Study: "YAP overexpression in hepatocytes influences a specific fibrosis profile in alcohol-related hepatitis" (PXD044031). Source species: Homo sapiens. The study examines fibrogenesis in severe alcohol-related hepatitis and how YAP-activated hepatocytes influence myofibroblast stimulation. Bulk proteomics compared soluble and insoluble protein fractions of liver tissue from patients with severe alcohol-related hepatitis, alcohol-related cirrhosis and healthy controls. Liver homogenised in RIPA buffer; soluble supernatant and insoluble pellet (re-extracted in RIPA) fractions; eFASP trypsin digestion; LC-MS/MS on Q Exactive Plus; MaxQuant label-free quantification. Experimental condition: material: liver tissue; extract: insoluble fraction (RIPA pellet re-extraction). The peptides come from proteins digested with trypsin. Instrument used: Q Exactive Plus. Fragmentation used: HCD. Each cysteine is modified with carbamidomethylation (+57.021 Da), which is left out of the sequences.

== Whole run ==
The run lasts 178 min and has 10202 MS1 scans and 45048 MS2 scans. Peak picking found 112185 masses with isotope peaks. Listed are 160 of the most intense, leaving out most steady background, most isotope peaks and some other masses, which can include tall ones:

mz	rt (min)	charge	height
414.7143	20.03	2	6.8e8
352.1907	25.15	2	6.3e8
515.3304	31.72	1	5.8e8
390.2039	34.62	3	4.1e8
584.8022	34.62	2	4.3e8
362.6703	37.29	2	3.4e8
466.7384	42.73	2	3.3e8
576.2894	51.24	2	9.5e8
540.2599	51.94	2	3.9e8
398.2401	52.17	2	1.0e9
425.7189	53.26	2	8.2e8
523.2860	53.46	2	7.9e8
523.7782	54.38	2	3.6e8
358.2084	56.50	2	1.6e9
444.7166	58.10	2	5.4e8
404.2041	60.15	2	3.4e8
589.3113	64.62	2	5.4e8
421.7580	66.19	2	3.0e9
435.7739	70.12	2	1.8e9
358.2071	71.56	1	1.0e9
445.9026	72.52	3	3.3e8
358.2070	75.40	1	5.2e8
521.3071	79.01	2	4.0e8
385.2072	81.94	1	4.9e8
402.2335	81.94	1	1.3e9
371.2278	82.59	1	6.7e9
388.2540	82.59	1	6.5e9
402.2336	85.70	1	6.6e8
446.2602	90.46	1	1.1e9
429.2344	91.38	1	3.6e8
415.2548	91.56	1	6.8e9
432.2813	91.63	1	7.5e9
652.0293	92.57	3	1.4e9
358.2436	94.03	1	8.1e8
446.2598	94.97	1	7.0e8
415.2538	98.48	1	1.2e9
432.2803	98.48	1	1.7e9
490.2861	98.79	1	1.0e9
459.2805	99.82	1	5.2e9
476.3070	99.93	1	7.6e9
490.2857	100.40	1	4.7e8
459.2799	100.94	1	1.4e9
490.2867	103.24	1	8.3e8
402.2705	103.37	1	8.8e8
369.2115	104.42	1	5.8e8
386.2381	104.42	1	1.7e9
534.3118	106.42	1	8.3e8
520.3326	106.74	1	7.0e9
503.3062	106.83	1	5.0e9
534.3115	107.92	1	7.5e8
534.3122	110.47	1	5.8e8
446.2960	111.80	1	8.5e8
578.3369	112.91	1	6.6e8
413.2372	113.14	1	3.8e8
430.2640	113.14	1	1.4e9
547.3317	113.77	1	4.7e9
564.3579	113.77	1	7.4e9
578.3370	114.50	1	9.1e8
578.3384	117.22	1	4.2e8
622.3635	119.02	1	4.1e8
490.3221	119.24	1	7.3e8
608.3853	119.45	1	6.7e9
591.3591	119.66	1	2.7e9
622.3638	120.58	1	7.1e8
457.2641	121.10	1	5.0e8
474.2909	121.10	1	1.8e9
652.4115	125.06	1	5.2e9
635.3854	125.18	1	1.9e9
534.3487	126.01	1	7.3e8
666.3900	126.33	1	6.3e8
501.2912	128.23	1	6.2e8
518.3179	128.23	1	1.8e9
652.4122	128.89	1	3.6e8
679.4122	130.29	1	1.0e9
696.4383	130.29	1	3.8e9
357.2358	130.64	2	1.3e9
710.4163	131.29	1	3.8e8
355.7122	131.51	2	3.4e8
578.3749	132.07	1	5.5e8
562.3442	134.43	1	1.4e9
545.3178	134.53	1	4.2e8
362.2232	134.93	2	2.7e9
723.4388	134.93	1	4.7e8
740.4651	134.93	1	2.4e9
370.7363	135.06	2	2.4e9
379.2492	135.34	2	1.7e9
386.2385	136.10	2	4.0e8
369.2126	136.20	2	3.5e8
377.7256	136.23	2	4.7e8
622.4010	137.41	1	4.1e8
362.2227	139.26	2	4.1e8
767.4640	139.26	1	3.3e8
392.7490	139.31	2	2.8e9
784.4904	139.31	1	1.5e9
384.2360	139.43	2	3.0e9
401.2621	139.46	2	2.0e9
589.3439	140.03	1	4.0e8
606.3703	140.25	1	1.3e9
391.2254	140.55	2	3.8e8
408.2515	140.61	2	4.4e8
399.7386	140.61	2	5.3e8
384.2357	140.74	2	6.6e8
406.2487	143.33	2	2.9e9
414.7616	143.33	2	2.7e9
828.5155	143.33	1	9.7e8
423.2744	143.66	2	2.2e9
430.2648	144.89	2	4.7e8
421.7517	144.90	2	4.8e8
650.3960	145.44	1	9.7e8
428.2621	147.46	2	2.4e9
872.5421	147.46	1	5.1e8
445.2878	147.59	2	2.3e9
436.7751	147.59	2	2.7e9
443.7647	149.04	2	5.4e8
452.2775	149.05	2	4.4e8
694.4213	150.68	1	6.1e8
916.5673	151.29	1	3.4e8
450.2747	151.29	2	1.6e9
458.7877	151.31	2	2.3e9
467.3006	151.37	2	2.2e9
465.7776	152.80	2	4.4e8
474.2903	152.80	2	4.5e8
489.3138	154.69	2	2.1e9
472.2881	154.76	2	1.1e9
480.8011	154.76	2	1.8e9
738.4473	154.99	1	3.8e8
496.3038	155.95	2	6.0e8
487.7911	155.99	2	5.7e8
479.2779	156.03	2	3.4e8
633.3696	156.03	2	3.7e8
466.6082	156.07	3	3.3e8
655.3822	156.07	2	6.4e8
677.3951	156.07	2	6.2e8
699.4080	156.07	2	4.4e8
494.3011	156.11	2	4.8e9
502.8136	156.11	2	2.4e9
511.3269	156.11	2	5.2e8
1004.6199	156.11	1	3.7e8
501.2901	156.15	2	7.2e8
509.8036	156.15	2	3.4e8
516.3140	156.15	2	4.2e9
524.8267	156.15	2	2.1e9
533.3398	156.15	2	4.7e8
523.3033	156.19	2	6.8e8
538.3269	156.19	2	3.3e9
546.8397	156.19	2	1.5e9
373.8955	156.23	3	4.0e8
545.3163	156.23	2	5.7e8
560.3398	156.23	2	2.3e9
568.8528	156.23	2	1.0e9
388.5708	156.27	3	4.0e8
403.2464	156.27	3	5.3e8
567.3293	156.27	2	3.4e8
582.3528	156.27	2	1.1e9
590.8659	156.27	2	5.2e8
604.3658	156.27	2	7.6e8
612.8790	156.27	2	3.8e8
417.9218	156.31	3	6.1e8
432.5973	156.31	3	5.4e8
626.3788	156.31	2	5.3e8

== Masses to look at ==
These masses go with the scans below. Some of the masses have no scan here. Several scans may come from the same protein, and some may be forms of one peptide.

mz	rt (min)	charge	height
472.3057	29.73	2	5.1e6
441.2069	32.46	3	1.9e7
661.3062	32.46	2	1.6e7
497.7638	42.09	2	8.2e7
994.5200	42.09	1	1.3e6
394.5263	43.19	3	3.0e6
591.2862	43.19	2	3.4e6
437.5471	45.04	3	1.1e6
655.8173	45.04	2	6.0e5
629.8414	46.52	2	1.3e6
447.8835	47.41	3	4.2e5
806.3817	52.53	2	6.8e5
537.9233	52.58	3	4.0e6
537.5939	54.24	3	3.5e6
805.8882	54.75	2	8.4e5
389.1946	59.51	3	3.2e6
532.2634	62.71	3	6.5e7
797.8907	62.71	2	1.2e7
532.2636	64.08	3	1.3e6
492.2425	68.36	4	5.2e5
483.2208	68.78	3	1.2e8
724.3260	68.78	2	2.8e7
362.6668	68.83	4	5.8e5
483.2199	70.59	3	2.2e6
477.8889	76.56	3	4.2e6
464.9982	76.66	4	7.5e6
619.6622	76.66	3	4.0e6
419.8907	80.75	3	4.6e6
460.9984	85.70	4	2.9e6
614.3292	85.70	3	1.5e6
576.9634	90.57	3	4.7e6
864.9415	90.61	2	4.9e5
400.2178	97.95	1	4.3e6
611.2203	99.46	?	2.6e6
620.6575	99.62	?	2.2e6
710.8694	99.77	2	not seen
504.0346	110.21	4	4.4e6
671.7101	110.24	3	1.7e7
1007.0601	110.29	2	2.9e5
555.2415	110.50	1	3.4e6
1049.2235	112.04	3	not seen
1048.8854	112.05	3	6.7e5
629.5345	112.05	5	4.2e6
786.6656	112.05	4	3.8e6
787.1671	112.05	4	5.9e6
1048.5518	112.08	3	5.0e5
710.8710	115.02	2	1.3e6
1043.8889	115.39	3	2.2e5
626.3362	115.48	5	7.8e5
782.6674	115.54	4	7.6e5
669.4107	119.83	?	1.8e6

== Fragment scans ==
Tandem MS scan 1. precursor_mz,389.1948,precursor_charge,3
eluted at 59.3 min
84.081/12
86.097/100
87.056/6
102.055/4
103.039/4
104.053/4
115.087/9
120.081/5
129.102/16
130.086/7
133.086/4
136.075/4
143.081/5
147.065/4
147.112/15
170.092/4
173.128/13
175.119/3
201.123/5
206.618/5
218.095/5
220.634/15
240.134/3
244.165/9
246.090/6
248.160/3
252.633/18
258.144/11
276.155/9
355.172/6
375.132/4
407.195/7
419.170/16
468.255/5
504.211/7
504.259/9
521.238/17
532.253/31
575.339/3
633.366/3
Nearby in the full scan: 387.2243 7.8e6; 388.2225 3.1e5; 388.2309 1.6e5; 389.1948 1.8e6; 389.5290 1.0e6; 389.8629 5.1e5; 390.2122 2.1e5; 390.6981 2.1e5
Candidates, best first:
1. M(ox)RDILNMEK (secure, 99%)
Protein: Carbamoyl-phosphate synthase [ammonia], mitochondrial (CPS1, P31327)
Ion assignments: 147.112 y1; 276.155 y2; 407.195 y3; 521.238 y4; 419.170 b3; 532.253 b4; 129.102 y1-H2O; 130.086 y1-NH3; 258.144 y2-H2O; 504.211 y4-NH3; 355.172 b3-CH4SO; 468.255 b4-CH4SO; 504.259 a4; 218.095 NM-CO internal; 246.090 NM internal; 375.132 NME internal; 84.081 immonium K-NH3; 86.097 immonium L/I; 87.056 immonium N; 102.055 immonium E; 104.053 immonium M

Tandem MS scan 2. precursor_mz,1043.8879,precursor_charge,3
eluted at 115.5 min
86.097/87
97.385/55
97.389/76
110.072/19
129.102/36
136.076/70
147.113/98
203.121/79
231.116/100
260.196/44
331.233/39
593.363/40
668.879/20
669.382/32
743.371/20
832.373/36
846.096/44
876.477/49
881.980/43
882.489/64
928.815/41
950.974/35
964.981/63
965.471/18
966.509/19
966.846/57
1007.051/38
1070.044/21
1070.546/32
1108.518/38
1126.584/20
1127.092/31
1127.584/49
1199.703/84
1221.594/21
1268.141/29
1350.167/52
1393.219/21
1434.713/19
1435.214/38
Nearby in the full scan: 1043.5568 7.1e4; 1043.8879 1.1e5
Candidates, best first:
1. VMIGENVDEKHLPTLDHPIIPADYVAIK picked at isotope +2 (probable, 90%)
Protein: Carbamoyl-phosphate synthase [ammonia], mitochondrial (CPS1, P31327)
Ion assignments: 147.113 y1; 260.196 y2; 331.233 y3; 593.363 y5; 876.477 y8; 1199.703 y11; 668.879 y12²⁺; 881.980 y16²⁺; 1007.051 y18²⁺; 928.815 y25³⁺; 966.509 y26³⁺; 231.116 b2; 743.371 b7; 964.981 b17²⁺; 1070.044 b19²⁺; 1126.584 b20²⁺; 1268.141 b23²⁺; 1434.713 b26²⁺; 129.102 y1-H2O; 1127.092 y20-NH3²⁺; 203.121 a2; 86.097 immonium L/I; 110.072 immonium H; 136.076 immonium Y; 669.382 y12²⁺+i; 882.489 y16²⁺+i; 966.846 y26³⁺+i; 1070.546 b19²⁺+i; 1127.584 y20-NH3²⁺+i; 1435.214 b26²⁺+i

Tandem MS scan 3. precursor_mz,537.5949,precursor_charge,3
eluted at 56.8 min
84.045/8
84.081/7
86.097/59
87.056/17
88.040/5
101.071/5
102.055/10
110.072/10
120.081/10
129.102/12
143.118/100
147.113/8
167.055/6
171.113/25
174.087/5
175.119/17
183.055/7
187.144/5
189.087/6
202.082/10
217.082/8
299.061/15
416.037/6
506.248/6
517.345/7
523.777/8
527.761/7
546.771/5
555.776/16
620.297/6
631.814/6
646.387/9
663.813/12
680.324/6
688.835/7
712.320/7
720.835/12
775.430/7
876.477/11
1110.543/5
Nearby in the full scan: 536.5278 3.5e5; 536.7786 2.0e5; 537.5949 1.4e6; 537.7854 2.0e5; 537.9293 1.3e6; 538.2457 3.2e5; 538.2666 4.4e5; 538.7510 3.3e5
Candidates, best first:
1. GLNSESM(ox)TEETLKR (secure, 99%)
Protein: Carbamoyl-phosphate synthase [ammonia], mitochondrial (CPS1, P31327)
Ion assignments: 175.119 y1; 517.345 y4; 646.387 y5; 775.430 y6; 876.477 y7; 1110.543 y9; 555.776 y9²⁺; 620.297 y10²⁺; 663.813 y11²⁺; 720.835 y12²⁺; 171.113 b2; 523.777 y9-CH4SO²⁺; 546.771 y9-H2O²⁺; 631.814 y11-CH4SO²⁺; 688.835 y12-CH4SO²⁺; 712.320 y12-NH3²⁺; 143.118 a2; 174.087 NS-CO internal; 189.087 SE-CO internal; 202.082 NS internal; 217.082 SE internal; 84.045 immonium E-H2O; 84.081 immonium K-NH3; 86.097 immonium L/I; 87.056 immonium N; 102.055 immonium E

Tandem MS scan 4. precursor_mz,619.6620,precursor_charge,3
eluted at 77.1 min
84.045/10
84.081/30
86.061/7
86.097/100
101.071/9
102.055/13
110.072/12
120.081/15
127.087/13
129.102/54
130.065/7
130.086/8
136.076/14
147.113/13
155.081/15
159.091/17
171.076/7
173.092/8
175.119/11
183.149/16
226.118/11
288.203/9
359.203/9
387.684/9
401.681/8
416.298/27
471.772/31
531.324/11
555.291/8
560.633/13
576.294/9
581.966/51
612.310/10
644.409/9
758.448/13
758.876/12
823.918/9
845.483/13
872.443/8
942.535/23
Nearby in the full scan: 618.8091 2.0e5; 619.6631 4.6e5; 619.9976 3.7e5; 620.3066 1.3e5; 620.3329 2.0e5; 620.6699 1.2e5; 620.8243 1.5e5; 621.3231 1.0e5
Candidates, best first:
1. LPM(ox)NKEWPSNLDLRK (secure, 98%)
Protein: Carbamoyl-phosphate synthase [ammonia], mitochondrial (CPS1, P31327)
Ion assignments: 147.113 y1; 416.298 y3; 531.324 y4; 644.409 y5; 758.448 y6; 845.483 y7; 942.535 y8; 471.772 y8²⁺; 823.918 y13²⁺; 872.443 y14²⁺; 581.966 y14³⁺; 129.102 y1-H2O; 130.086 y1-NH3; 183.149 a2; 84.045 immonium E-H2O; 84.081 immonium K-NH3; 86.097 immonium L/I; 102.055 immonium E; 159.091 immonium W

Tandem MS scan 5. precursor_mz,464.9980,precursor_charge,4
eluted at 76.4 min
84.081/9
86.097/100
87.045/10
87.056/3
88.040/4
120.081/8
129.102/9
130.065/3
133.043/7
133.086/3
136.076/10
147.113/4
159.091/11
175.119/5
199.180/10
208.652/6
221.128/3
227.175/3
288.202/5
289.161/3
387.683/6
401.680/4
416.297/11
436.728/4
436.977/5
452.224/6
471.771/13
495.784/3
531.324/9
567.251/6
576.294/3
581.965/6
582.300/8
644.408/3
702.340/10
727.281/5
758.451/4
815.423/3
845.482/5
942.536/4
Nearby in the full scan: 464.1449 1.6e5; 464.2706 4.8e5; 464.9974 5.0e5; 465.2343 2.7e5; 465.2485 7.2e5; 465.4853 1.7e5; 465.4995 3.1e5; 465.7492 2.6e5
The same neutral mass as scan 4, in a different charge state. The peaks in common include that scan's y3, y4, y5, y6, y7, y8, y8²⁺ and y14³⁺.
Candidates, best first:
1. LPM(ox)NKEWPSNLDLRK (secure, 98%)
Protein: Carbamoyl-phosphate synthase [ammonia], mitochondrial (CPS1, P31327)
Ion assignments: 147.113 y1; 416.297 y3; 208.652 y3²⁺; 531.324 y4; 644.408 y5; 758.451 y6; 845.482 y7; 942.536 y8; 471.771 y8²⁺; 581.965 y14³⁺; 436.728 y14⁴⁺; 129.102 y1-H2O; 582.300 b5-H2O; 84.081 immonium K-NH3; 86.097 immonium L/I; 87.056 immonium N; 88.040 immonium D; 159.091 immonium W; 436.977 y14⁴⁺+i

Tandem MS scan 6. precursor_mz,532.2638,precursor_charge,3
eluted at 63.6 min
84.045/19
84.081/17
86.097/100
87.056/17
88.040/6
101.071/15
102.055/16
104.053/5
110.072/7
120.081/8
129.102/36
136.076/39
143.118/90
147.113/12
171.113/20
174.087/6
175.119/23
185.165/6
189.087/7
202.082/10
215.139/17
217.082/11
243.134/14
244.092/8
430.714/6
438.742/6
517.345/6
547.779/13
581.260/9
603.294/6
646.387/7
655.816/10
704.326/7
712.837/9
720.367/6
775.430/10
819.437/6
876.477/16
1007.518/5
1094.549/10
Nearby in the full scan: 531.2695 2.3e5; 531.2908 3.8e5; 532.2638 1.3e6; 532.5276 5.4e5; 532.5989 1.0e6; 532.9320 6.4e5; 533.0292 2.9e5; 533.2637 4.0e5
Compared with scan 3, the neutral mass is about 15.99 Da lighter. Shared peaks include scan 3's b2, y1, y4, y5, y6 and y7. Moved by the same mass, divided by the ion's charge: scan 3's y9 to 1094.549, y9²⁺ to 547.779, y11²⁺ to 655.816, y12²⁺ to 712.837.
Candidates, best first:
1. GLNSESMTEETLKR (secure, 99%)
Protein: Carbamoyl-phosphate synthase [ammonia], mitochondrial (CPS1, P31327)
Ion assignments: 175.119 y1; 517.345 y4; 646.387 y5; 775.430 y6; 876.477 y7; 438.742 y7²⁺; 1007.518 y8; 1094.549 y9; 547.779 y9²⁺; 655.816 y11²⁺; 712.837 y12²⁺; 171.113 b2; 603.294 y10-H2O²⁺; 704.326 y12-NH3²⁺; 143.118 a2; 174.087 NS-CO internal; 189.087 SE-CO internal; 202.082 NS internal; 215.139 TL internal; 217.082 SE internal; 84.045 immonium E-H2O; 84.081 immonium K-NH3; 86.097 immonium L/I; 87.056 immonium N; 102.055 immonium E; 104.053 immonium M

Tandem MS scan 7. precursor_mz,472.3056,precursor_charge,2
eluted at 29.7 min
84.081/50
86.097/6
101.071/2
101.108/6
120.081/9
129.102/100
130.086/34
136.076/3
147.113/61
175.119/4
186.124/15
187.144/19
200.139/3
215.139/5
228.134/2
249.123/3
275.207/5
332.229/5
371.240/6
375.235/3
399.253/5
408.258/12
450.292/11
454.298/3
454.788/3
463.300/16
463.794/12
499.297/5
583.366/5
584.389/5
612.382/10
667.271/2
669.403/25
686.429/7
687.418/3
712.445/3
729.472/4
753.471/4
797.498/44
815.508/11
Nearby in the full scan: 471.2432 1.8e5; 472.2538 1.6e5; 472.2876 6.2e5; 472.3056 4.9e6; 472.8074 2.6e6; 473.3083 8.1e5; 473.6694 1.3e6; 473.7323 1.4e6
Candidates, best first:
1. TLRQLGKK (secure, 99%)
Protein: Carbamoyl-phosphate synthase [ammonia], mitochondrial (CPS1, P31327)
Ion assignments: 147.113 y1; 275.207 y2; 332.229 y3; 729.472 y6; 215.139 b2; 371.240 b3; 499.297 b4; 612.382 b5; 669.403 b6; 797.498 b7; 399.253 b7²⁺; 129.102 y1-H2O; 130.086 y1-NH3; 712.445 y6-NH3; 187.144 a2; 584.389 a5; 463.300 prec-H2O²⁺; 463.794 prec-NH3²⁺; 186.124 GK internal; 84.081 immonium K-NH3; 86.097 immonium L/I; 101.071 immonium Q; 101.108 immonium K

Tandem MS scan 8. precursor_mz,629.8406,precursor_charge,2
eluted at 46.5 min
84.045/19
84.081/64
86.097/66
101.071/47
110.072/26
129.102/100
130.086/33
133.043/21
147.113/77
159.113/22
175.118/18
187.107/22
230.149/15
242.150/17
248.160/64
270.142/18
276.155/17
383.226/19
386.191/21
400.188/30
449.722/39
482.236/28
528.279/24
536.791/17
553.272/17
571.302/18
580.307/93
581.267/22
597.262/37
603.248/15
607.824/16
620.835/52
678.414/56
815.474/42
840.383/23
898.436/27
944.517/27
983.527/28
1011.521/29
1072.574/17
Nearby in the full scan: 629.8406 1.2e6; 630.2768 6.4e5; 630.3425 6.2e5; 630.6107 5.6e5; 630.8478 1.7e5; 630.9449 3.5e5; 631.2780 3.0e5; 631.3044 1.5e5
Candidates, best first: not identified

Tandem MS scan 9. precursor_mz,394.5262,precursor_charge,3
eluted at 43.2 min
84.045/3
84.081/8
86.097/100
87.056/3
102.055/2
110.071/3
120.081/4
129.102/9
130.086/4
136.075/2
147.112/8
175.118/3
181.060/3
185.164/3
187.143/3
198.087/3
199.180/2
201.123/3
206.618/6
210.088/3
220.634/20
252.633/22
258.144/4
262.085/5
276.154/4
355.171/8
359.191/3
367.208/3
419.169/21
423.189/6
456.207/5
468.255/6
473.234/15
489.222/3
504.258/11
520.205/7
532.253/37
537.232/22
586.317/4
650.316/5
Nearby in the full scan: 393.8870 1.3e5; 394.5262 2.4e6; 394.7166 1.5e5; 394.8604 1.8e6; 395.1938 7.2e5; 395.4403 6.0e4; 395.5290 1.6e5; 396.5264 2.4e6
Relative to scan 1, this peptide measures about 15.99 Da heavier. Shared peaks include that scan's b3, b4, y1 and y2. Moved by the same mass: scan 1's y3 to 423.189, y4 to 537.232.
Candidates, best first:
1. M(ox)RDILNM(ox)EK (secure, 99%)
Protein: Carbamoyl-phosphate synthase [ammonia], mitochondrial (CPS1, P31327)
Ion assignments: 147.112 y1; 276.154 y2; 423.189 y3; 537.232 y4; 650.316 y5; 419.169 b3; 210.088 b3²⁺; 532.253 b4; 129.102 y1-H2O; 130.086 y1-NH3; 258.144 y2-H2O; 359.191 y3-CH4SO; 473.234 y4-CH4SO; 520.205 y4-NH3; 586.317 y5-CH4SO; 355.171 b3-CH4SO; 468.255 b4-CH4SO; 504.258 a4; 262.085 NM(ox) internal; 84.045 immonium E-H2O; 84.081 immonium K-NH3; 86.097 immonium L/I; 87.056 immonium N; 102.055 immonium E

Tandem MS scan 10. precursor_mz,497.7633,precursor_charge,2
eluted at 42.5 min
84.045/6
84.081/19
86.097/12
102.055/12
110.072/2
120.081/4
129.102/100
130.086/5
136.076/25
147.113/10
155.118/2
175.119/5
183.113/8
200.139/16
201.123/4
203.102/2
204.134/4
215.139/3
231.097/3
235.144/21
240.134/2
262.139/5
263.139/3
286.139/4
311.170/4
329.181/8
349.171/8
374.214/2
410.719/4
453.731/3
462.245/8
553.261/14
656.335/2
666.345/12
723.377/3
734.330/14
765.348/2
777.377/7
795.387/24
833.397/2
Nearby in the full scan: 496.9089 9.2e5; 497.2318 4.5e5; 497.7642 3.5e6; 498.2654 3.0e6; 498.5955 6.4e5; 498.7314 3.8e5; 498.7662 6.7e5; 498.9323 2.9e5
Candidates, best first:
1. AKEIGFSDK (secure, 99%)
Protein: Carbamoyl-phosphate synthase [ammonia], mitochondrial (CPS1, P31327)
Ion assignments: 147.113 y1; 262.139 y2; 349.171 y3; 553.261 y5; 666.345 y6; 795.387 y7; 462.245 y8²⁺; 200.139 b2; 329.181 b3; 129.102 y1-H2O; 130.086 y1-NH3; 777.377 y7-H2O; 453.731 y8-NH3²⁺; 183.113 b2-NH3; 311.170 b3-H2O; 84.045 immonium E-H2O; 84.081 immonium K-NH3; 86.097 immonium L/I; 102.055 immonium E; 120.081 immonium F

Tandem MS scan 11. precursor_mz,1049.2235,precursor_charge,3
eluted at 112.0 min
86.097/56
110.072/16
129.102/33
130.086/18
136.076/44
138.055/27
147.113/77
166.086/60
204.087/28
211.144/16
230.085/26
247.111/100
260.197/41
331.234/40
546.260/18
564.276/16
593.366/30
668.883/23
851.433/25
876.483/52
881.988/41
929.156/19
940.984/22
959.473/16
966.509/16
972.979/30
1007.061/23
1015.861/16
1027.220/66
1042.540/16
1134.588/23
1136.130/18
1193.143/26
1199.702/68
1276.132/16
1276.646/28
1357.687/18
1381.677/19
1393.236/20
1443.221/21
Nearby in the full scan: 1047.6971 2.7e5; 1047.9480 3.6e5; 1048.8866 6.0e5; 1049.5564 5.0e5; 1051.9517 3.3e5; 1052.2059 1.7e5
Candidates, best first:
1. VM(ox)IGENVDEKHLPTLDHPIIPADYVAIK picked at isotope +2 (probable, 90%)
Protein: Carbamoyl-phosphate synthase [ammonia], mitochondrial (CPS1, P31327)
Ion assignments: 147.113 y1; 260.197 y2; 331.234 y3; 593.366 y5; 876.483 y8; 1199.702 y11; 668.883 y12²⁺; 881.988 y16²⁺; 1007.061 y18²⁺; 1193.143 y21²⁺; 247.111 b2; 546.260 b5; 1381.677 b12; 972.979 b17²⁺; 1134.588 b20²⁺; 1357.687 b24²⁺; 129.102 y1-H2O; 130.086 y1-NH3; 1027.220 prec-CH4SO³⁺; 1042.540 prec-H2O³⁺; 211.144 LP internal; 564.276 PTLDH internal; 86.097 immonium L/I; 110.072 immonium H; 136.076 immonium Y

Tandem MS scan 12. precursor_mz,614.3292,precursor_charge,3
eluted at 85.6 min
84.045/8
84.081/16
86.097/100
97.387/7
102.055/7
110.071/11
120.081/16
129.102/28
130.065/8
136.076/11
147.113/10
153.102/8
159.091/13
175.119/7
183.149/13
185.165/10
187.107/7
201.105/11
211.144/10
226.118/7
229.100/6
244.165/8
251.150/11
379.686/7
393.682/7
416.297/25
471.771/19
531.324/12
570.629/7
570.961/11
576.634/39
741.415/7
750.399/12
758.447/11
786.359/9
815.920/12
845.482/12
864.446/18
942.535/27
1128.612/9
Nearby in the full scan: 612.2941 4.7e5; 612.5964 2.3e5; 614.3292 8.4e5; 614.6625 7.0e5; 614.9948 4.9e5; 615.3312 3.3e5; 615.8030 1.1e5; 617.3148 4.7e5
Against scan 5, this peptide measures about 16.00 Da lighter. The peaks in common include scan 5's y1, y3, y4, y6, y7, y8 and y8²⁺. Moved by the same mass, divided by the ion's charge: scan 5's y14³⁺ to 576.634.
Candidates, best first:
1. LPMNKEWPSNLDLRK (secure, 99%)
Protein: Carbamoyl-phosphate synthase [ammonia], mitochondrial (CPS1, P31327)
Ion assignments: 147.113 y1; 416.297 y3; 531.324 y4; 758.447 y6; 845.482 y7; 942.535 y8; 471.771 y8²⁺; 1128.612 y9; 750.399 y12²⁺; 815.920 y13²⁺; 864.446 y14²⁺; 576.634 y14³⁺; 211.144 b2; 129.102 y1-H2O; 183.149 a2; 201.105 PM-CO internal; 229.100 PM internal; 786.359 PMNKEW internal; 84.045 immonium E-H2O; 84.081 immonium K-NH3; 86.097 immonium L/I; 102.055 immonium E; 159.091 immonium W

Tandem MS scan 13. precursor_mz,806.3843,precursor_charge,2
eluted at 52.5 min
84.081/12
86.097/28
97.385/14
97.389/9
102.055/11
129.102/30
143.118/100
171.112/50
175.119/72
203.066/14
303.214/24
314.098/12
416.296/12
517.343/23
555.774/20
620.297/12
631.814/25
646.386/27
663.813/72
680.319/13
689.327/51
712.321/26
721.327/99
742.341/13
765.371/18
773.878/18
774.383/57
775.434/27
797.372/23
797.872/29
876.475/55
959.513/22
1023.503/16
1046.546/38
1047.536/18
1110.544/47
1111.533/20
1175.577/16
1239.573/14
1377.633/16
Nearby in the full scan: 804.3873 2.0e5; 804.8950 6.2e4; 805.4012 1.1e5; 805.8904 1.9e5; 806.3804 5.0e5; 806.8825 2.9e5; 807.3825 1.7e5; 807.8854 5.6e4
Against scan 3, the neutral mass is about 0.99 Da heavier. The peaks in common include that scan's y4, y5, y6, y7, y9, y9²⁺, y10²⁺ and y11²⁺. Moved by the same mass, divided by the ion's charge: scan 3's y12²⁺ to 721.327.
Candidates, best first:
1. GLN(deam)SESM(ox)TEETLKR (probable, 95%)
Protein: Carbamoyl-phosphate synthase [ammonia], mitochondrial (CPS1, P31327)
Ion assignments: 175.119 y1; 303.214 y2; 416.296 y3; 517.343 y4; 646.386 y5; 775.434 y6; 876.475 y7; 1023.503 y8; 1110.544 y9; 555.774 y9²⁺; 620.297 y10²⁺; 663.813 y11²⁺; 721.327 y12²⁺; 171.112 b2; 959.513 y8-CH4SO; 1046.546 y9-CH4SO; 631.814 y11-CH4SO²⁺; 689.327 y12-CH4SO²⁺; 712.321 y12-H2O²⁺; 143.118 a2; 774.383 prec-CH4SO²⁺; 797.372 prec-H2O²⁺; 797.872 prec-NH3²⁺; 203.066 N(deam)S internal; 84.081 immonium K-NH3; 86.097 immonium L/I; 102.055 immonium E

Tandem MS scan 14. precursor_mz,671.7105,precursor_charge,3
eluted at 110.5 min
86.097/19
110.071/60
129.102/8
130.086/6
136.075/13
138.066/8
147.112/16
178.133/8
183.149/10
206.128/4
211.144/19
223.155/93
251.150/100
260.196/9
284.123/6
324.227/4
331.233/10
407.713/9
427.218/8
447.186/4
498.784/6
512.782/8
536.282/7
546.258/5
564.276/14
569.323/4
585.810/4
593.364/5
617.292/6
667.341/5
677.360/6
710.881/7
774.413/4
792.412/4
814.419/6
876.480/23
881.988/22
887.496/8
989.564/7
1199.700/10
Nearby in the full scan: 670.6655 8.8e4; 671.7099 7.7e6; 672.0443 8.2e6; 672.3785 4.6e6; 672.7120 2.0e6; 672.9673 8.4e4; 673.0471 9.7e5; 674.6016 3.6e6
Candidates, best first:
1. HLPTLDHPIIPADYVAIK (secure, 98%)
Protein: Carbamoyl-phosphate synthase [ammonia], mitochondrial (CPS1, P31327)
Ion assignments: 147.112 y1; 260.196 y2; 331.233 y3; 593.364 y5; 876.480 y8; 989.564 y9; 1199.700 y11; 881.988 y16²⁺; 251.150 b2; 677.360 b6; 814.419 b7; 407.713 b7²⁺; 512.782 b9²⁺; 569.323 b10²⁺; 710.881 b13²⁺; 792.412 b14²⁺; 129.102 y1-H2O; 130.086 y1-NH3; 223.155 a2; 183.149 LP-CO internal; 211.144 LP internal; 284.123 PAD internal; 324.227 PII internal; 427.218 PTLD internal; 447.186 PADY internal; 546.258 PADYV internal; 564.276 PTLDH internal; 617.292 PADYVA internal; 86.097 immonium L/I; 110.071 immonium H; 136.075 immonium Y

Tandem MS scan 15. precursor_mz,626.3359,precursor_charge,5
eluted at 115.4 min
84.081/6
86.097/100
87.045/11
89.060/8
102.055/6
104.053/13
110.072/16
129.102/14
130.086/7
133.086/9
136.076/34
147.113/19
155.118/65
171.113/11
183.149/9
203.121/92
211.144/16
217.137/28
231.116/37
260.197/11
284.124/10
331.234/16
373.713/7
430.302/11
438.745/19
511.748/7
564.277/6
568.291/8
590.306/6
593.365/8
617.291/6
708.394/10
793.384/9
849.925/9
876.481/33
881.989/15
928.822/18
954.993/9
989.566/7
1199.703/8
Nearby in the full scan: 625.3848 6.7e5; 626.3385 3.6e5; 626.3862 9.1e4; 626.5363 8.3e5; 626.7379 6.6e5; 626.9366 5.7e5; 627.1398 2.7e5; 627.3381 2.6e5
Compared with scan 14, this peptide measures about 1114.53 Da heavier. Recurring here: scan 14's y1, y2, y3, y5, y8, y9, y11 and y16²⁺.
Candidates, best first:
1. VMIGENVDEKHLPTLDHPIIPADYVAIK (probable, 90%)
Protein: Carbamoyl-phosphate synthase [ammonia], mitochondrial (CPS1, P31327)
Ion assignments: 147.113 y1; 260.197 y2; 331.234 y3; 430.302 y4; 593.365 y5; 708.394 y6; 876.481 y8; 438.745 y8²⁺; 989.566 y9; 1199.703 y11; 881.989 y16²⁺; 928.822 y25³⁺; 231.116 b2; 129.102 y1-H2O; 130.086 y1-NH3; 203.121 a2; 171.113 IG internal; 183.149 LP-CO internal; 211.144 LP internal; 284.124 PAD internal; 564.277 PTLDH internal; 617.291 PADYVA internal; 84.081 immonium K-NH3; 86.097 immonium L/I; 102.055 immonium E; 104.053 immonium M; 110.072 immonium H; 136.076 immonium Y

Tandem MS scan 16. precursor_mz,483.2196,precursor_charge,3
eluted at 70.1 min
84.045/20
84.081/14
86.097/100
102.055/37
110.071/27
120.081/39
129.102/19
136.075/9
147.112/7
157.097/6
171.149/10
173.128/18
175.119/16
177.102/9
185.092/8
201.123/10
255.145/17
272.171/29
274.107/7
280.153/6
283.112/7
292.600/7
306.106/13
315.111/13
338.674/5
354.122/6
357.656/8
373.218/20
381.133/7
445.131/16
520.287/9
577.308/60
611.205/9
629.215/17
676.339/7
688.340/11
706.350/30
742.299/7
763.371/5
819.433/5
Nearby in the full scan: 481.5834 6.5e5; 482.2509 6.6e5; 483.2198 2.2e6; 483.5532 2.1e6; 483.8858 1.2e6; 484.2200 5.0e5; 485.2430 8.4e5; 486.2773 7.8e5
Candidates, best first:
1. M(ox)CHPSIEGFTPR (secure, 99%)
Protein: Carbamoyl-phosphate synthase [ammonia], mitochondrial (CPS1, P31327)
Ion assignments: 175.119 y1; 272.171 y2; 373.218 y3; 520.287 y4; 577.308 y5; 706.350 y6; 819.433 y7; 445.131 b3; 629.215 b5; 315.111 b5²⁺; 742.299 b6; 255.145 y2-NH3; 280.153 y5-H2O²⁺; 688.340 y6-H2O; 381.133 b3-CH4SO; 611.205 b5-H2O; 306.106 b5-H2O²⁺; 157.097 PS-CO internal; 173.128 SI-CO internal; 185.092 PS internal; 201.123 SI internal; 84.045 immonium E-H2O; 86.097 immonium L/I; 102.055 immonium E; 110.071 immonium H; 120.081 immonium F

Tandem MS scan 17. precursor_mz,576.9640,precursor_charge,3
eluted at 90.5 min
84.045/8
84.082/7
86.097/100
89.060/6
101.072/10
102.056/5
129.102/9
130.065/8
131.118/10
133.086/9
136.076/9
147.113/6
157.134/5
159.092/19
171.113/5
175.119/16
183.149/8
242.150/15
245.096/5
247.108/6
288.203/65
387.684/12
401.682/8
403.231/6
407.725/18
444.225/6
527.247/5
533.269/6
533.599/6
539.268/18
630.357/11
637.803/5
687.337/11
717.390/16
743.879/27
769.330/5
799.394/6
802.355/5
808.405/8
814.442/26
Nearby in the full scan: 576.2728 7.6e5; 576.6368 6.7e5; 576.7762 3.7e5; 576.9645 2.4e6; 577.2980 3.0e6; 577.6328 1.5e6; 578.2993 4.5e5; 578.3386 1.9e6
Against scan 5, this peptide measures about 128.09 Da lighter. Shifted by that mass: that scan's y3 to 288.203 (y2 here), y4 to 403.231 (y3 here), y6 to 630.357 (y5 here), y7 to 717.390 (y6 here), y8 to 814.442 (y7 here).
Candidates, best first:
1. LPM(ox)NKEWPSNLDLR (secure, 98%)
Protein: Carbamoyl-phosphate synthase [ammonia], mitochondrial (CPS1, P31327)
Ion assignments: 175.119 y1; 288.203 y2; 403.231 y3; 630.357 y5; 717.390 y6; 814.442 y7; 407.725 y7²⁺; 808.405 y13²⁺; 539.268 y13³⁺; 799.394 y13-H2O²⁺; 183.149 a2; 245.096 PM(ox) internal; 444.225 KEW internal; 527.247 PSNLD internal; 802.355 PM(ox)NKEW internal; 84.045 immonium E-H2O; 84.082 immonium K-NH3; 86.097 immonium L/I; 102.056 immonium E; 159.092 immonium W

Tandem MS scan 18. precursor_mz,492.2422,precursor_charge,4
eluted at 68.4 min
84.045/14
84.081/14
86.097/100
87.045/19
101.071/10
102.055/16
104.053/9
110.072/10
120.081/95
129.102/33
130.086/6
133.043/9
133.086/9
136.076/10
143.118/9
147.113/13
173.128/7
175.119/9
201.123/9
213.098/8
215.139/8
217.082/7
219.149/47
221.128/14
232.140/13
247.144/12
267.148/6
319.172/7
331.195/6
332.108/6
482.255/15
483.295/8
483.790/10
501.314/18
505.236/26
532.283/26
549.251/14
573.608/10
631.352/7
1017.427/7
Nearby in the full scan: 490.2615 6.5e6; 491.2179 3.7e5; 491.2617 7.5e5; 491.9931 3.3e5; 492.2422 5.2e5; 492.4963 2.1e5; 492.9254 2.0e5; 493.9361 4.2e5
Candidates, best first:
1. FVEGAREVEMDAVGKDGR picked at isotope +1 (favoured, 80%)
Protein: Carbamoyl-phosphate synthase [ammonia], mitochondrial (CPS1, P31327), if the peptide is right
Ion assignments: 175.119 y1; 232.140 y2; 532.283 y5; 631.352 y6; 573.608 y16³⁺; 247.144 b2; 219.149 a2; 84.045 immonium E-H2O; 84.081 immonium K-NH3; 102.055 immonium E; 104.053 immonium M; 120.081 immonium F

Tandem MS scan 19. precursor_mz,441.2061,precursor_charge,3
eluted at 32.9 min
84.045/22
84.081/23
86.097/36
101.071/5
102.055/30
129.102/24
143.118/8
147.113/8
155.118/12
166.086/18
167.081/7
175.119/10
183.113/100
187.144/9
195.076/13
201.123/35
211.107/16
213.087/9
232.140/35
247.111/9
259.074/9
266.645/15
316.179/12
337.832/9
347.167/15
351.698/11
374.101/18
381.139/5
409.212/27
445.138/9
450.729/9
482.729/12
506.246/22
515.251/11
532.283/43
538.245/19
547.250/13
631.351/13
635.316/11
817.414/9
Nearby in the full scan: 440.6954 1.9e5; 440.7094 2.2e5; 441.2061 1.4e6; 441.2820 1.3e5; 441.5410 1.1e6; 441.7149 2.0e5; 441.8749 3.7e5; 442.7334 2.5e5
Candidates, best first:
1. EVEM(ox)DAVGKDGR (secure, 99%)
Protein: Carbamoyl-phosphate synthase [ammonia], mitochondrial (CPS1, P31327)
Ion assignments: 175.119 y1; 232.140 y2; 347.167 y3; 532.283 y5; 266.645 y5²⁺; 631.351 y6; 316.179 y6²⁺; 351.698 y7²⁺; 817.414 y8; 409.212 y8²⁺; 482.729 y9²⁺; 547.250 y10²⁺; 515.251 y5-NH3; 450.729 y9-CH4SO²⁺; 538.245 y10-H2O²⁺; 211.107 b2-H2O; 102.055 a1; 201.123 a2; 84.045 immonium E-H2O; 84.081 immonium K-NH3

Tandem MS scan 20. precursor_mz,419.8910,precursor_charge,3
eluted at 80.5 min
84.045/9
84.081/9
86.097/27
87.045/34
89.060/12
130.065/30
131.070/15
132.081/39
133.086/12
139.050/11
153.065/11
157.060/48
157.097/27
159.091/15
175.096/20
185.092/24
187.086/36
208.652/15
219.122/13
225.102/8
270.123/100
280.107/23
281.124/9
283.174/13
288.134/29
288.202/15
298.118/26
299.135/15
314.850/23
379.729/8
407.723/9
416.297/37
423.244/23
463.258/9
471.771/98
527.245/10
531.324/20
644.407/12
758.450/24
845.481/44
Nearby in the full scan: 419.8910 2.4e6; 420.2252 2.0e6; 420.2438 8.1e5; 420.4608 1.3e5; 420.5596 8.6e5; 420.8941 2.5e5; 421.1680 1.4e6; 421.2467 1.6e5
Against scan 12, this peptide measures about 583.31 Da lighter. The peaks in common include scan 12's y3, y4, y6, y7 and y8²⁺.
Candidates, best first:
1. EWPSNLDLRK (secure, 99%)
Protein: Carbamoyl-phosphate synthase [ammonia], mitochondrial (CPS1, P31327)
Ion assignments: 416.297 y3; 208.652 y3²⁺; 531.324 y4; 644.407 y5; 758.450 y6; 379.729 y6²⁺; 845.481 y7; 423.244 y7²⁺; 471.771 y8²⁺; 314.850 y8³⁺; 463.258 y8-NH3²⁺; 298.118 b2-H2O; 288.134 a2; 157.097 PS-CO internal; 185.092 PS internal; 281.124 PSN-H2O internal; 299.135 PSN internal; 527.245 PSNLD internal; 84.045 immonium E-H2O; 84.081 immonium K-NH3; 86.097 immonium L/I; 159.091 immonium W

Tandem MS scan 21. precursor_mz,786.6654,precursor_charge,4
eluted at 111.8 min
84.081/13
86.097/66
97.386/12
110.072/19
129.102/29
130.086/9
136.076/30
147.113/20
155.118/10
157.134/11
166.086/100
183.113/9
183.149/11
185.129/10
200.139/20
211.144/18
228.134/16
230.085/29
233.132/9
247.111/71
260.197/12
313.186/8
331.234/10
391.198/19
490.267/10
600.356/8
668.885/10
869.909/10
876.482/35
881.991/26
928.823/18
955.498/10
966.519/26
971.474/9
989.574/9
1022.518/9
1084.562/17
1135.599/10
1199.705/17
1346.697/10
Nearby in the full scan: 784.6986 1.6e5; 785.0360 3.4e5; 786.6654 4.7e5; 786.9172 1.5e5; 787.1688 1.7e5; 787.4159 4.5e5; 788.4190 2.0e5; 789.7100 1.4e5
Against scan 15, the neutral mass is about 15.99 Da heavier. Recurring here: that scan's y1, y2, y3, y8, y9, y11, y16²⁺ and y25³⁺. Moved by the same mass: that scan's b2 to 247.111.
Candidates, best first:
1. VM(ox)IGENVDEKHLPTLDHPIIPADYVAIK (probable, 90%)
Protein: Carbamoyl-phosphate synthase [ammonia], mitochondrial (CPS1, P31327)
Ion assignments: 147.113 y1; 260.197 y2; 331.234 y3; 876.482 y8; 989.574 y9; 1199.705 y11; 600.356 y11²⁺; 668.885 y12²⁺; 881.991 y16²⁺; 928.823 y25³⁺; 966.519 y26³⁺; 247.111 b2; 129.102 y1-H2O; 130.086 y1-NH3; 183.113 b2-CH4SO; 157.134 AI-CO internal; 183.149 LP-CO internal; 185.129 AI internal; 211.144 LP internal; 84.081 immonium K-NH3; 86.097 immonium L/I; 110.072 immonium H; 136.076 immonium Y
Likely also present: NIYVLQELDNPGAK, 2+, precursor 787.41. Ions: 228.134 b2; 391.198 b3; 490.267 b4; 971.474 y9; 1084.562 y10; 1346.697 y12

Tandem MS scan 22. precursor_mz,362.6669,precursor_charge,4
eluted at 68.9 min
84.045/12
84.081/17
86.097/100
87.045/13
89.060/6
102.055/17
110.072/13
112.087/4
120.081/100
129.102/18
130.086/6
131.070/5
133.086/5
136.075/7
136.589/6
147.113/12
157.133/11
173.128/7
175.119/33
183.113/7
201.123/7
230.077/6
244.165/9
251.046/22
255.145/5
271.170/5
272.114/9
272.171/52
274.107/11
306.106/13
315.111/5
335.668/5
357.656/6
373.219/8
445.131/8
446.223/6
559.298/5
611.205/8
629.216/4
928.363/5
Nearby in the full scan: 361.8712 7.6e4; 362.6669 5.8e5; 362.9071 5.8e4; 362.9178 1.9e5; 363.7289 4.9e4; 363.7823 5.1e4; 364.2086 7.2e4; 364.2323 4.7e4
The same neutral mass as scan 16, at another charge. Recurring here: scan 16's b3, b5, b5²⁺, y1, y2 and y3.
Candidates, best first:
1. M(ox)CHPSIEGFTPR (secure, 99%)
Protein: Carbamoyl-phosphate synthase [ammonia], mitochondrial (CPS1, P31327)
Ion assignments: 175.119 y1; 272.171 y2; 136.589 y2²⁺; 373.219 y3; 445.131 b3; 629.216 b5; 315.111 b5²⁺; 928.363 b8; 255.145 y2-NH3; 559.298 y5-H2O; 611.205 b5-H2O; 306.106 b5-H2O²⁺; 173.128 SI-CO internal; 183.113 SI-H2O internal; 201.123 SI internal; 84.045 immonium E-H2O; 86.097 immonium L/I; 102.055 immonium E; 110.072 immonium H; 112.087 immonium R-NH3; 120.081 immonium F

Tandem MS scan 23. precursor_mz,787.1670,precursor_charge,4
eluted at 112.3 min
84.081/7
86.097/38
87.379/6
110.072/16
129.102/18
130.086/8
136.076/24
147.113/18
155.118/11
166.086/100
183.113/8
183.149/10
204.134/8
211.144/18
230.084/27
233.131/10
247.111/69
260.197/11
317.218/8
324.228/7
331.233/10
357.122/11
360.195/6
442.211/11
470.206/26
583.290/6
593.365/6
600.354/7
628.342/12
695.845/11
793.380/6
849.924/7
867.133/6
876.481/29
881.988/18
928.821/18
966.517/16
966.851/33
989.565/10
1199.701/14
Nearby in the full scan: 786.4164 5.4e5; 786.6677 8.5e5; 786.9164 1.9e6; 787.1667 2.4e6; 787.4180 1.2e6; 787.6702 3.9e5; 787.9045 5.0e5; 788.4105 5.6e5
Candidates, best first:
1. VM(ox)IGENVDEKHLPTLDHPIIPADYVAIK picked at isotope +2 (probable, 85%)
2. VM(ox)IGEN(deam)VDEKHLPTLDHPIIPADYVAIK picked at isotope +1 (outside chance, 5%)
Protein: Carbamoyl-phosphate synthase [ammonia], mitochondrial (CPS1, P31327)
Ion assignments (first sequence): 147.113 y1; 260.197 y2; 331.233 y3; 593.365 y5; 876.481 y8; 989.565 y9; 1199.701 y11; 600.354 y11²⁺; 881.988 y16²⁺; 928.821 y25³⁺; 966.517 y26³⁺; 247.111 b2; 360.195 b3; 129.102 y1-H2O; 130.086 y1-NH3; 183.113 b2-CH4SO; 183.149 LP-CO internal; 211.144 LP internal; 324.228 PII internal; 84.081 immonium K-NH3; 86.097 immonium L/I; 110.072 immonium H; 136.076 immonium Y; 966.851 y26³⁺+i

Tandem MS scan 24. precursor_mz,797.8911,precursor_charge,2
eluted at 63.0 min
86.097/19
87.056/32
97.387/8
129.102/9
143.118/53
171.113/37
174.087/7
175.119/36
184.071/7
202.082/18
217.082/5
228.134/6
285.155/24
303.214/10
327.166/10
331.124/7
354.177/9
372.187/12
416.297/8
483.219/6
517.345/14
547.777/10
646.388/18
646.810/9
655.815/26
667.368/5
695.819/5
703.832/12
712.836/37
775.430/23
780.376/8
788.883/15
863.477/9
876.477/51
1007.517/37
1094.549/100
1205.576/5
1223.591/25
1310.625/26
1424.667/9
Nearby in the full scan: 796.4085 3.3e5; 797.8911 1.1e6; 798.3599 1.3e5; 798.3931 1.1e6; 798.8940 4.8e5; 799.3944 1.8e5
Same neutral mass as scan 6, in a different charge state. Recurring here: that scan's y5, y6, y7, y8, y9, y9²⁺, y11²⁺ and y12²⁺.
Candidates, best first:
1. GLNSESMTEETLKR (secure, 99%)
Protein: Carbamoyl-phosphate synthase [ammonia], mitochondrial (CPS1, P31327)
Ion assignments: 175.119 y1; 303.214 y2; 416.297 y3; 517.345 y4; 646.388 y5; 775.430 y6; 876.477 y7; 1007.517 y8; 1094.549 y9; 547.777 y9²⁺; 1223.591 y10; 1310.625 y11; 655.815 y11²⁺; 1424.667 y12; 712.836 y12²⁺; 171.113 b2; 285.155 b3; 372.187 b4; 1205.576 y10-H2O; 646.810 y11-H2O²⁺; 703.832 y12-H2O²⁺; 354.177 b4-H2O; 483.219 b5-H2O; 143.118 a2; 788.883 prec-H2O²⁺; 174.087 NS-CO internal; 184.071 NS-H2O internal; 202.082 NS internal; 217.082 SE internal; 228.134 LN internal; 331.124 NSE internal; 86.097 immonium L/I; 87.056 immonium N

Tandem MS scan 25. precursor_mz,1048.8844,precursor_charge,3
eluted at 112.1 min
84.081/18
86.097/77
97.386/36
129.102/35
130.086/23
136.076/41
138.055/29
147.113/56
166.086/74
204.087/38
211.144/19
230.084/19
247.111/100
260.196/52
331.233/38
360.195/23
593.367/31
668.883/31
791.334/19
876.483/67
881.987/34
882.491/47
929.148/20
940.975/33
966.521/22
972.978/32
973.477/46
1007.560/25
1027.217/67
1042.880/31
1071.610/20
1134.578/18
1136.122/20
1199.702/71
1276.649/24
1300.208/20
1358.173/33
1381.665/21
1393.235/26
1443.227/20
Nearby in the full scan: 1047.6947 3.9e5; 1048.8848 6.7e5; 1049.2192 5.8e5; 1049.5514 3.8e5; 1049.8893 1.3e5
Candidates, best first:
1. VM(ox)IGENVDEKHLPTLDHPIIPADYVAIK picked at isotope +1 (favoured, 75%)
2. VM(ox)IGEN(deam)VDEKHLPTLDHPIIPADYVAIK (outside chance, 15%)
Protein: Carbamoyl-phosphate synthase [ammonia], mitochondrial (CPS1, P31327)
Ion assignments (first sequence): 147.113 y1; 260.196 y2; 331.233 y3; 593.367 y5; 876.483 y8; 1199.702 y11; 668.883 y12²⁺; 881.987 y16²⁺; 966.521 y26³⁺; 247.111 b2; 360.195 b3; 1381.665 b12; 972.978 b17²⁺; 1134.578 b20²⁺; 129.102 y1-H2O; 130.086 y1-NH3; 1027.217 prec-CH4SO³⁺; 1042.880 prec-NH3³⁺; 211.144 LP internal; 84.081 immonium K-NH3; 86.097 immonium L/I; 136.076 immonium Y; 882.491 y16²⁺+i; 973.477 b17²⁺+i

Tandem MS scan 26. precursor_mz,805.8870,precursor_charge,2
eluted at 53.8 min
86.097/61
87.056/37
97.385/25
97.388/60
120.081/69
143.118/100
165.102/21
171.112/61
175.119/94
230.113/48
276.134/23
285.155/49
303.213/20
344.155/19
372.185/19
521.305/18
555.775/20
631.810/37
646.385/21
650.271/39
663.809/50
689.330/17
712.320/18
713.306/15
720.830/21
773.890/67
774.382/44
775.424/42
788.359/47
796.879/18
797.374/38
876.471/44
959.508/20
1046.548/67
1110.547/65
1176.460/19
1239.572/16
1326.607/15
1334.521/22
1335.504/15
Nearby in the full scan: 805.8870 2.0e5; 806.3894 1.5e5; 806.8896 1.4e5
Same neutral mass as scan 3, at another charge, but 3 min earlier. Shared peaks include scan 3's y1, y5, y6, y7, y9, y9²⁺, y11²⁺ and y12²⁺.
Candidates, best first:
1. GLNSESM(ox)TEETLKR (secure, 99%)
Protein: Carbamoyl-phosphate synthase [ammonia], mitochondrial (CPS1, P31327)
Ion assignments: 175.119 y1; 303.213 y2; 646.385 y5; 775.424 y6; 876.471 y7; 1110.547 y9; 555.775 y9²⁺; 1239.572 y10; 1326.607 y11; 663.809 y11²⁺; 720.830 y12²⁺; 171.112 b2; 285.155 b3; 372.185 b4; 959.508 y8-CH4SO; 1046.548 y9-CH4SO; 631.810 y11-CH4SO²⁺; 712.320 y12-NH3²⁺; 143.118 a2; 796.879 prec-H2O²⁺; 797.374 prec-NH3²⁺; 86.097 immonium L/I; 87.056 immonium N

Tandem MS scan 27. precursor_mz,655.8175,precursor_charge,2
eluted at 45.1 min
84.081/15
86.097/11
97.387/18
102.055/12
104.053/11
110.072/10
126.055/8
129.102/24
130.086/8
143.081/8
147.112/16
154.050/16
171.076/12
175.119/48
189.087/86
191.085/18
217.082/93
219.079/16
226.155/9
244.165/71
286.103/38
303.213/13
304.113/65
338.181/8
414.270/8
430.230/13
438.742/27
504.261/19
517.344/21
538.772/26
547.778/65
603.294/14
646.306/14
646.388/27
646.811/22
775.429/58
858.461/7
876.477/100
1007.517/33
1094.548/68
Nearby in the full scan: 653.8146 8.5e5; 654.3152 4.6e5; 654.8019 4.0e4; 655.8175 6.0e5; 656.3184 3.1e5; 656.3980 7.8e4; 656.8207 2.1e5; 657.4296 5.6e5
Relative to scan 24, this peptide measures about 284.15 Da lighter. Recurring here: scan 24's y2, y4, y5, y6, y7, y8, y9 and y9²⁺.
Candidates, best first:
1. SESMTEETLKR (secure, 99%)
Protein: Carbamoyl-phosphate synthase [ammonia], mitochondrial (CPS1, P31327)
Ion assignments: 175.119 y1; 303.213 y2; 517.344 y4; 646.388 y5; 775.429 y6; 876.477 y7; 438.742 y7²⁺; 1007.517 y8; 504.261 y8²⁺; 1094.548 y9; 547.778 y9²⁺; 217.082 b2; 304.113 b3; 858.461 y7-H2O; 430.230 y7-NH3²⁺; 538.772 y9-H2O²⁺; 603.294 y10-H2O²⁺; 286.103 b3-H2O; 189.087 a2; 646.811 prec-H2O²⁺; 191.085 SM-CO internal; 219.079 SM internal; 84.081 immonium K-NH3; 86.097 immonium L/I; 102.055 immonium E; 104.053 immonium M

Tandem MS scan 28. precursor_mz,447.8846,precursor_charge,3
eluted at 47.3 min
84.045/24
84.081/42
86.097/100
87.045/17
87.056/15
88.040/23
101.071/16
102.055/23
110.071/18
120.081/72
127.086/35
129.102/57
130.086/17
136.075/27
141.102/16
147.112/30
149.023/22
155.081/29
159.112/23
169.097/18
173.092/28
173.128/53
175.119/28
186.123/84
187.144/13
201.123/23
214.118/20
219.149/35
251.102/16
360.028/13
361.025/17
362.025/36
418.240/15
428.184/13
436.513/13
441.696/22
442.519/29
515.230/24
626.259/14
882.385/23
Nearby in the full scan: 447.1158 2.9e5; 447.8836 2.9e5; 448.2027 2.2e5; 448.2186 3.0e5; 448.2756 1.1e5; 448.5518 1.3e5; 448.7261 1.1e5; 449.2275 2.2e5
Candidates, best first:
1. NVVFSEDEM(ox)KK (favoured, 70%)
Protein: Carbamoyl-phosphate synthase [ammonia], mitochondrial (CPS1, P31327), if the peptide is right
Ion assignments: 147.112 y1; 882.385 y7; 441.696 y7²⁺; 515.230 y8²⁺; 214.118 b2; 129.102 y1-H2O; 130.086 y1-NH3; 87.056 a1; 186.123 a2; 84.045 immonium E-H2O; 84.081 immonium K-NH3; 88.040 immonium D; 102.055 immonium E; 120.081 immonium F

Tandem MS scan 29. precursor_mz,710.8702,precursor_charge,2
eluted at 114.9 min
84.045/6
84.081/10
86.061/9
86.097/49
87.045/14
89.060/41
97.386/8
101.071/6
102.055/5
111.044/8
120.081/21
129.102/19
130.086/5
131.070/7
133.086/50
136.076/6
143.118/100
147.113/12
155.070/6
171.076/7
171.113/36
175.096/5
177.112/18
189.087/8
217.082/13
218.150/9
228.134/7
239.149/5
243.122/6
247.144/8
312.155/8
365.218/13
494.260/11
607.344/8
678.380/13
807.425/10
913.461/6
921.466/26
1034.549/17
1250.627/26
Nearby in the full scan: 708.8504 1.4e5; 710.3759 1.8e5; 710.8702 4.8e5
Candidates, best first:
1. AVN(deam)TLNEALEFAK (secure, 98%)
Protein: Carbamoyl-phosphate synthase [ammonia], mitochondrial (CPS1, P31327)
Ion assignments: 147.113 y1; 218.150 y2; 365.218 y3; 494.260 y4; 607.344 y5; 678.380 y6; 807.425 y7; 921.466 y8; 1034.549 y9; 1250.627 y11; 171.113 b2; 129.102 y1-H2O; 130.086 y1-NH3; 143.118 a2; 189.087 N(deam)T-CO internal; 217.082 N(deam)T internal; 228.134 LN internal; 84.045 immonium E-H2O; 84.081 immonium K-NH3; 86.097 immonium L/I; 102.055 immonium E; 120.081 immonium F

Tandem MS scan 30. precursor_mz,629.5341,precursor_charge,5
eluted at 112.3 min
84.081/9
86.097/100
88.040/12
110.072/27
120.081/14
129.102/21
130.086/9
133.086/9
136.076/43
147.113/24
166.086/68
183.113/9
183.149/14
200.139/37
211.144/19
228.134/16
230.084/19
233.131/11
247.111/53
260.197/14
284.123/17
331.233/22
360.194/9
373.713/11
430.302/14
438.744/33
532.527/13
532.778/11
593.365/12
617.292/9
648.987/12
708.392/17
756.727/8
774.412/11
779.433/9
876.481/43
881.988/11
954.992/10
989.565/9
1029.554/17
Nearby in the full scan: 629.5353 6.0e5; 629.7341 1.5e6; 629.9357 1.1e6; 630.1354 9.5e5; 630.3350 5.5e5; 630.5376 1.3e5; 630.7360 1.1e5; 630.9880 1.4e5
Same neutral mass as scan 21, in a different charge state. Shared peaks include that scan's b2, y1, y2, y3, y8, y9 and y16²⁺.
Candidates, best first:
1. VM(ox)IGENVDEKHLPTLDHPIIPADYVAIK (probable, 90%)
Protein: Carbamoyl-phosphate synthase [ammonia], mitochondrial (CPS1, P31327)
Ion assignments: 147.113 y1; 260.197 y2; 331.233 y3; 430.302 y4; 593.365 y5; 708.392 y6; 779.433 y7; 876.481 y8; 438.744 y8²⁺; 989.565 y9; 881.988 y16²⁺; 247.111 b2; 360.194 b3; 648.987 b17³⁺; 756.727 b20³⁺; 129.102 y1-H2O; 130.086 y1-NH3; 183.113 b2-CH4SO; 183.149 LP-CO internal; 211.144 LP internal; 284.123 PAD internal; 617.292 PADYVA internal; 84.081 immonium K-NH3; 86.097 immonium L/I; 88.040 immonium D; 110.072 immonium H; 136.076 immonium Y

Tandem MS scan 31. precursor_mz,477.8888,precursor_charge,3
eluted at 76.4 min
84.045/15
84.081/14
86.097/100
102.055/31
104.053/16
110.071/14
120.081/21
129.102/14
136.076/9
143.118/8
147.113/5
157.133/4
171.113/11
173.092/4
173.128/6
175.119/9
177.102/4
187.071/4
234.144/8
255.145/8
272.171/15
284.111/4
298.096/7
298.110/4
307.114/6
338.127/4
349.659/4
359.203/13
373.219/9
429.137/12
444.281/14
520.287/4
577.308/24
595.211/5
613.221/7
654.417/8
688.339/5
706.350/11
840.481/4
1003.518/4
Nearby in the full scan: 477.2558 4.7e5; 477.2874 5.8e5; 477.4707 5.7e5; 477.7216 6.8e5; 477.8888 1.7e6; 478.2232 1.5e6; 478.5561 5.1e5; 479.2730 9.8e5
Compared with scan 16, this peptide measures about 15.99 Da lighter. The peaks in common include scan 16's y1, y2, y3, y4, y5 and y6. Shifted by that mass, divided by the ion's charge: scan 16's b3 to 429.137, b5 to 613.221, b5²⁺ to 307.114.
Candidates, best first:
1. MCHPSIEGFTPR (secure, 99%)
Protein: Carbamoyl-phosphate synthase [ammonia], mitochondrial (CPS1, P31327)
Ion assignments: 175.119 y1; 272.171 y2; 373.219 y3; 520.287 y4; 577.308 y5; 706.350 y6; 1003.518 y9; 429.137 b3; 613.221 b5; 307.114 b5²⁺; 255.145 y2-NH3; 688.339 y6-H2O; 595.211 b5-H2O; 298.110 b5-H2O²⁺; 187.071 EG internal; 298.096 CH internal; 84.045 immonium E-H2O; 86.097 immonium L/I; 102.055 immonium E; 104.053 immonium M; 110.071 immonium H; 120.081 immonium F

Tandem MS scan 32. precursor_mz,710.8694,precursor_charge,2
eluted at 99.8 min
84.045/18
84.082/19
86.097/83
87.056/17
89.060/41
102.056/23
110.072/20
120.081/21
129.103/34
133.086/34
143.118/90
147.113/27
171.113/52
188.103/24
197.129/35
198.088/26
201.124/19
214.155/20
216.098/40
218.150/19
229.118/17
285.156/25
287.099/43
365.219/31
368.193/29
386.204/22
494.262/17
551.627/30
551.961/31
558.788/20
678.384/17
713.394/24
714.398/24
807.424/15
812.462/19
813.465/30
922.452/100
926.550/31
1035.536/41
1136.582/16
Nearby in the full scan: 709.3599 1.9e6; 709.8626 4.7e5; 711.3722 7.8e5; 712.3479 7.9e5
The same precursor as scan 29, but 15 min earlier. A modification may sit on another residue here, which would move the fragments between the two sites. The peaks in common include scan 29's b2, y1, y2, y3, y4, y6 and y7.
Candidates, best first:
1. AVNTLN(deam)EALEFAK (secure, 99%)
Protein: Carbamoyl-phosphate synthase [ammonia], mitochondrial (CPS1, P31327)
Ion assignments: 147.113 y1; 218.150 y2; 365.219 y3; 494.262 y4; 678.384 y6; 807.424 y7; 922.452 y8; 1035.536 y9; 1136.582 y10; 171.113 b2; 285.156 b3; 386.204 b4; 129.103 y1-H2O; 201.124 y2-NH3; 368.193 b4-H2O; 143.118 a2; 188.103 NT-CO internal; 198.088 NT-H2O internal; 216.098 NT internal; 229.118 LN(deam) internal; 84.045 immonium E-H2O; 84.082 immonium K-NH3; 86.097 immonium L/I; 87.056 immonium N; 102.056 immonium E; 120.081 immonium F

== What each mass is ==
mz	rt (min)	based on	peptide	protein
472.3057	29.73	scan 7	TLRQLGKK	CPS1
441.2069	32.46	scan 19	EVEM(ox)DAVGKDGR	CPS1
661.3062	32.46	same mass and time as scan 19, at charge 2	EVEM(ox)DAVGKDGR	CPS1
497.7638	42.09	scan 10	AKEIGFSDK	CPS1
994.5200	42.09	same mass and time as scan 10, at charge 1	AKEIGFSDK	CPS1
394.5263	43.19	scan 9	M(ox)RDILNM(ox)EK	CPS1
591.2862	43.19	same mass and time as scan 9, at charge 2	M(ox)RDILNM(ox)EK	CPS1
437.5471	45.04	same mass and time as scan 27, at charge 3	SESMTEETLKR	CPS1
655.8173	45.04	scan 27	SESMTEETLKR	CPS1
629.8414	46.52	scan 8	unassigned	-
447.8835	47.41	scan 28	NVVFSEDEM(ox)KK (uncertain)	CPS1, if the peptide is right
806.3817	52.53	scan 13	GLN(deam)SESM(ox)TEETLKR	CPS1
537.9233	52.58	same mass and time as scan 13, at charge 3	GLN(deam)SESM(ox)TEETLKR	CPS1
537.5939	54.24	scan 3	GLNSESM(ox)TEETLKR	CPS1
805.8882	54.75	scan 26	GLNSESM(ox)TEETLKR	CPS1
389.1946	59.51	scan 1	M(ox)RDILNMEK	CPS1
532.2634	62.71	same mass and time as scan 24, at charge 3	GLNSESMTEETLKR	CPS1
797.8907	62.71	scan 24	GLNSESMTEETLKR	CPS1
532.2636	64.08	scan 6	GLNSESMTEETLKR	CPS1
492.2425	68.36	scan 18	FVEGAREVEMDAVGKDGR picked at isotope +1 (uncertain)	CPS1, if the peptide is right
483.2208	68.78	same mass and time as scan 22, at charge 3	M(ox)CHPSIEGFTPR	CPS1
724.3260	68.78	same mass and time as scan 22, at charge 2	M(ox)CHPSIEGFTPR	CPS1
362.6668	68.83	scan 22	M(ox)CHPSIEGFTPR	CPS1
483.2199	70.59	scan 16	M(ox)CHPSIEGFTPR	CPS1
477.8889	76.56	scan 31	MCHPSIEGFTPR	CPS1
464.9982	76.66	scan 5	LPM(ox)NKEWPSNLDLRK	CPS1
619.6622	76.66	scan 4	LPM(ox)NKEWPSNLDLRK	CPS1
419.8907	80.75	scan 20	EWPSNLDLRK	CPS1
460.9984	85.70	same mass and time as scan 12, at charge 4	LPMNKEWPSNLDLRK	CPS1
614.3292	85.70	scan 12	LPMNKEWPSNLDLRK	CPS1
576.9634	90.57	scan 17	LPM(ox)NKEWPSNLDLR	CPS1
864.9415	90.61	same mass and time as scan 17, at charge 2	LPM(ox)NKEWPSNLDLR	CPS1
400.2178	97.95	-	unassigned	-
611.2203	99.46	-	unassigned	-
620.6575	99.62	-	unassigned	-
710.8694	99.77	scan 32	AVNTLN(deam)EALEFAK	CPS1
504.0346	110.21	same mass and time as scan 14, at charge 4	HLPTLDHPIIPADYVAIK	CPS1
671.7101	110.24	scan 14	HLPTLDHPIIPADYVAIK	CPS1
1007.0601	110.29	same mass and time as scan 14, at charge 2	HLPTLDHPIIPADYVAIK	CPS1
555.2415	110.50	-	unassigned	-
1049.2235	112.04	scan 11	VM(ox)IGENVDEKHLPTLDHPIIPADYVAIK picked at isotope +2	CPS1
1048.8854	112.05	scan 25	VM(ox)IGENVDEKHLPTLDHPIIPADYVAIK picked at isotope +1 (uncertain)	CPS1
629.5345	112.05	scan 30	VM(ox)IGENVDEKHLPTLDHPIIPADYVAIK	CPS1
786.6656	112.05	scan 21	VM(ox)IGENVDEKHLPTLDHPIIPADYVAIK	CPS1
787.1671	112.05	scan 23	VM(ox)IGENVDEKHLPTLDHPIIPADYVAIK picked at isotope +2	CPS1
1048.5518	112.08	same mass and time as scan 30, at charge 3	VM(ox)IGENVDEKHLPTLDHPIIPADYVAIK	CPS1
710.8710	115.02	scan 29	AVN(deam)TLNEALEFAK	CPS1
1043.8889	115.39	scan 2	VMIGENVDEKHLPTLDHPIIPADYVAIK picked at isotope +2	CPS1
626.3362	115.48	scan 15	VMIGENVDEKHLPTLDHPIIPADYVAIK	CPS1
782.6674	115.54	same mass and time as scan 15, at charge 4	VMIGENVDEKHLPTLDHPIIPADYVAIK	CPS1
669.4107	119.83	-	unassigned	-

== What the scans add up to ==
- Scans 1, 2, 3, 4, 5, 6, 7, 9, 10, 11, 12, 13, 14, 15, 16, 17, 19, 20, 21, 22, 23, 24, 25, 26, 27, 29, 30, 31 and 32: 13 peptides of Carbamoyl-phosphate synthase [ammonia], mitochondrial (CPS1, P31327). These scans cover residues 815-841, 881-889, 893-915, 1002-1009, 1108-1120, 1175-1186 and 1282-1309 of its 1500 residues. Scans 18 and 28 may belong here too.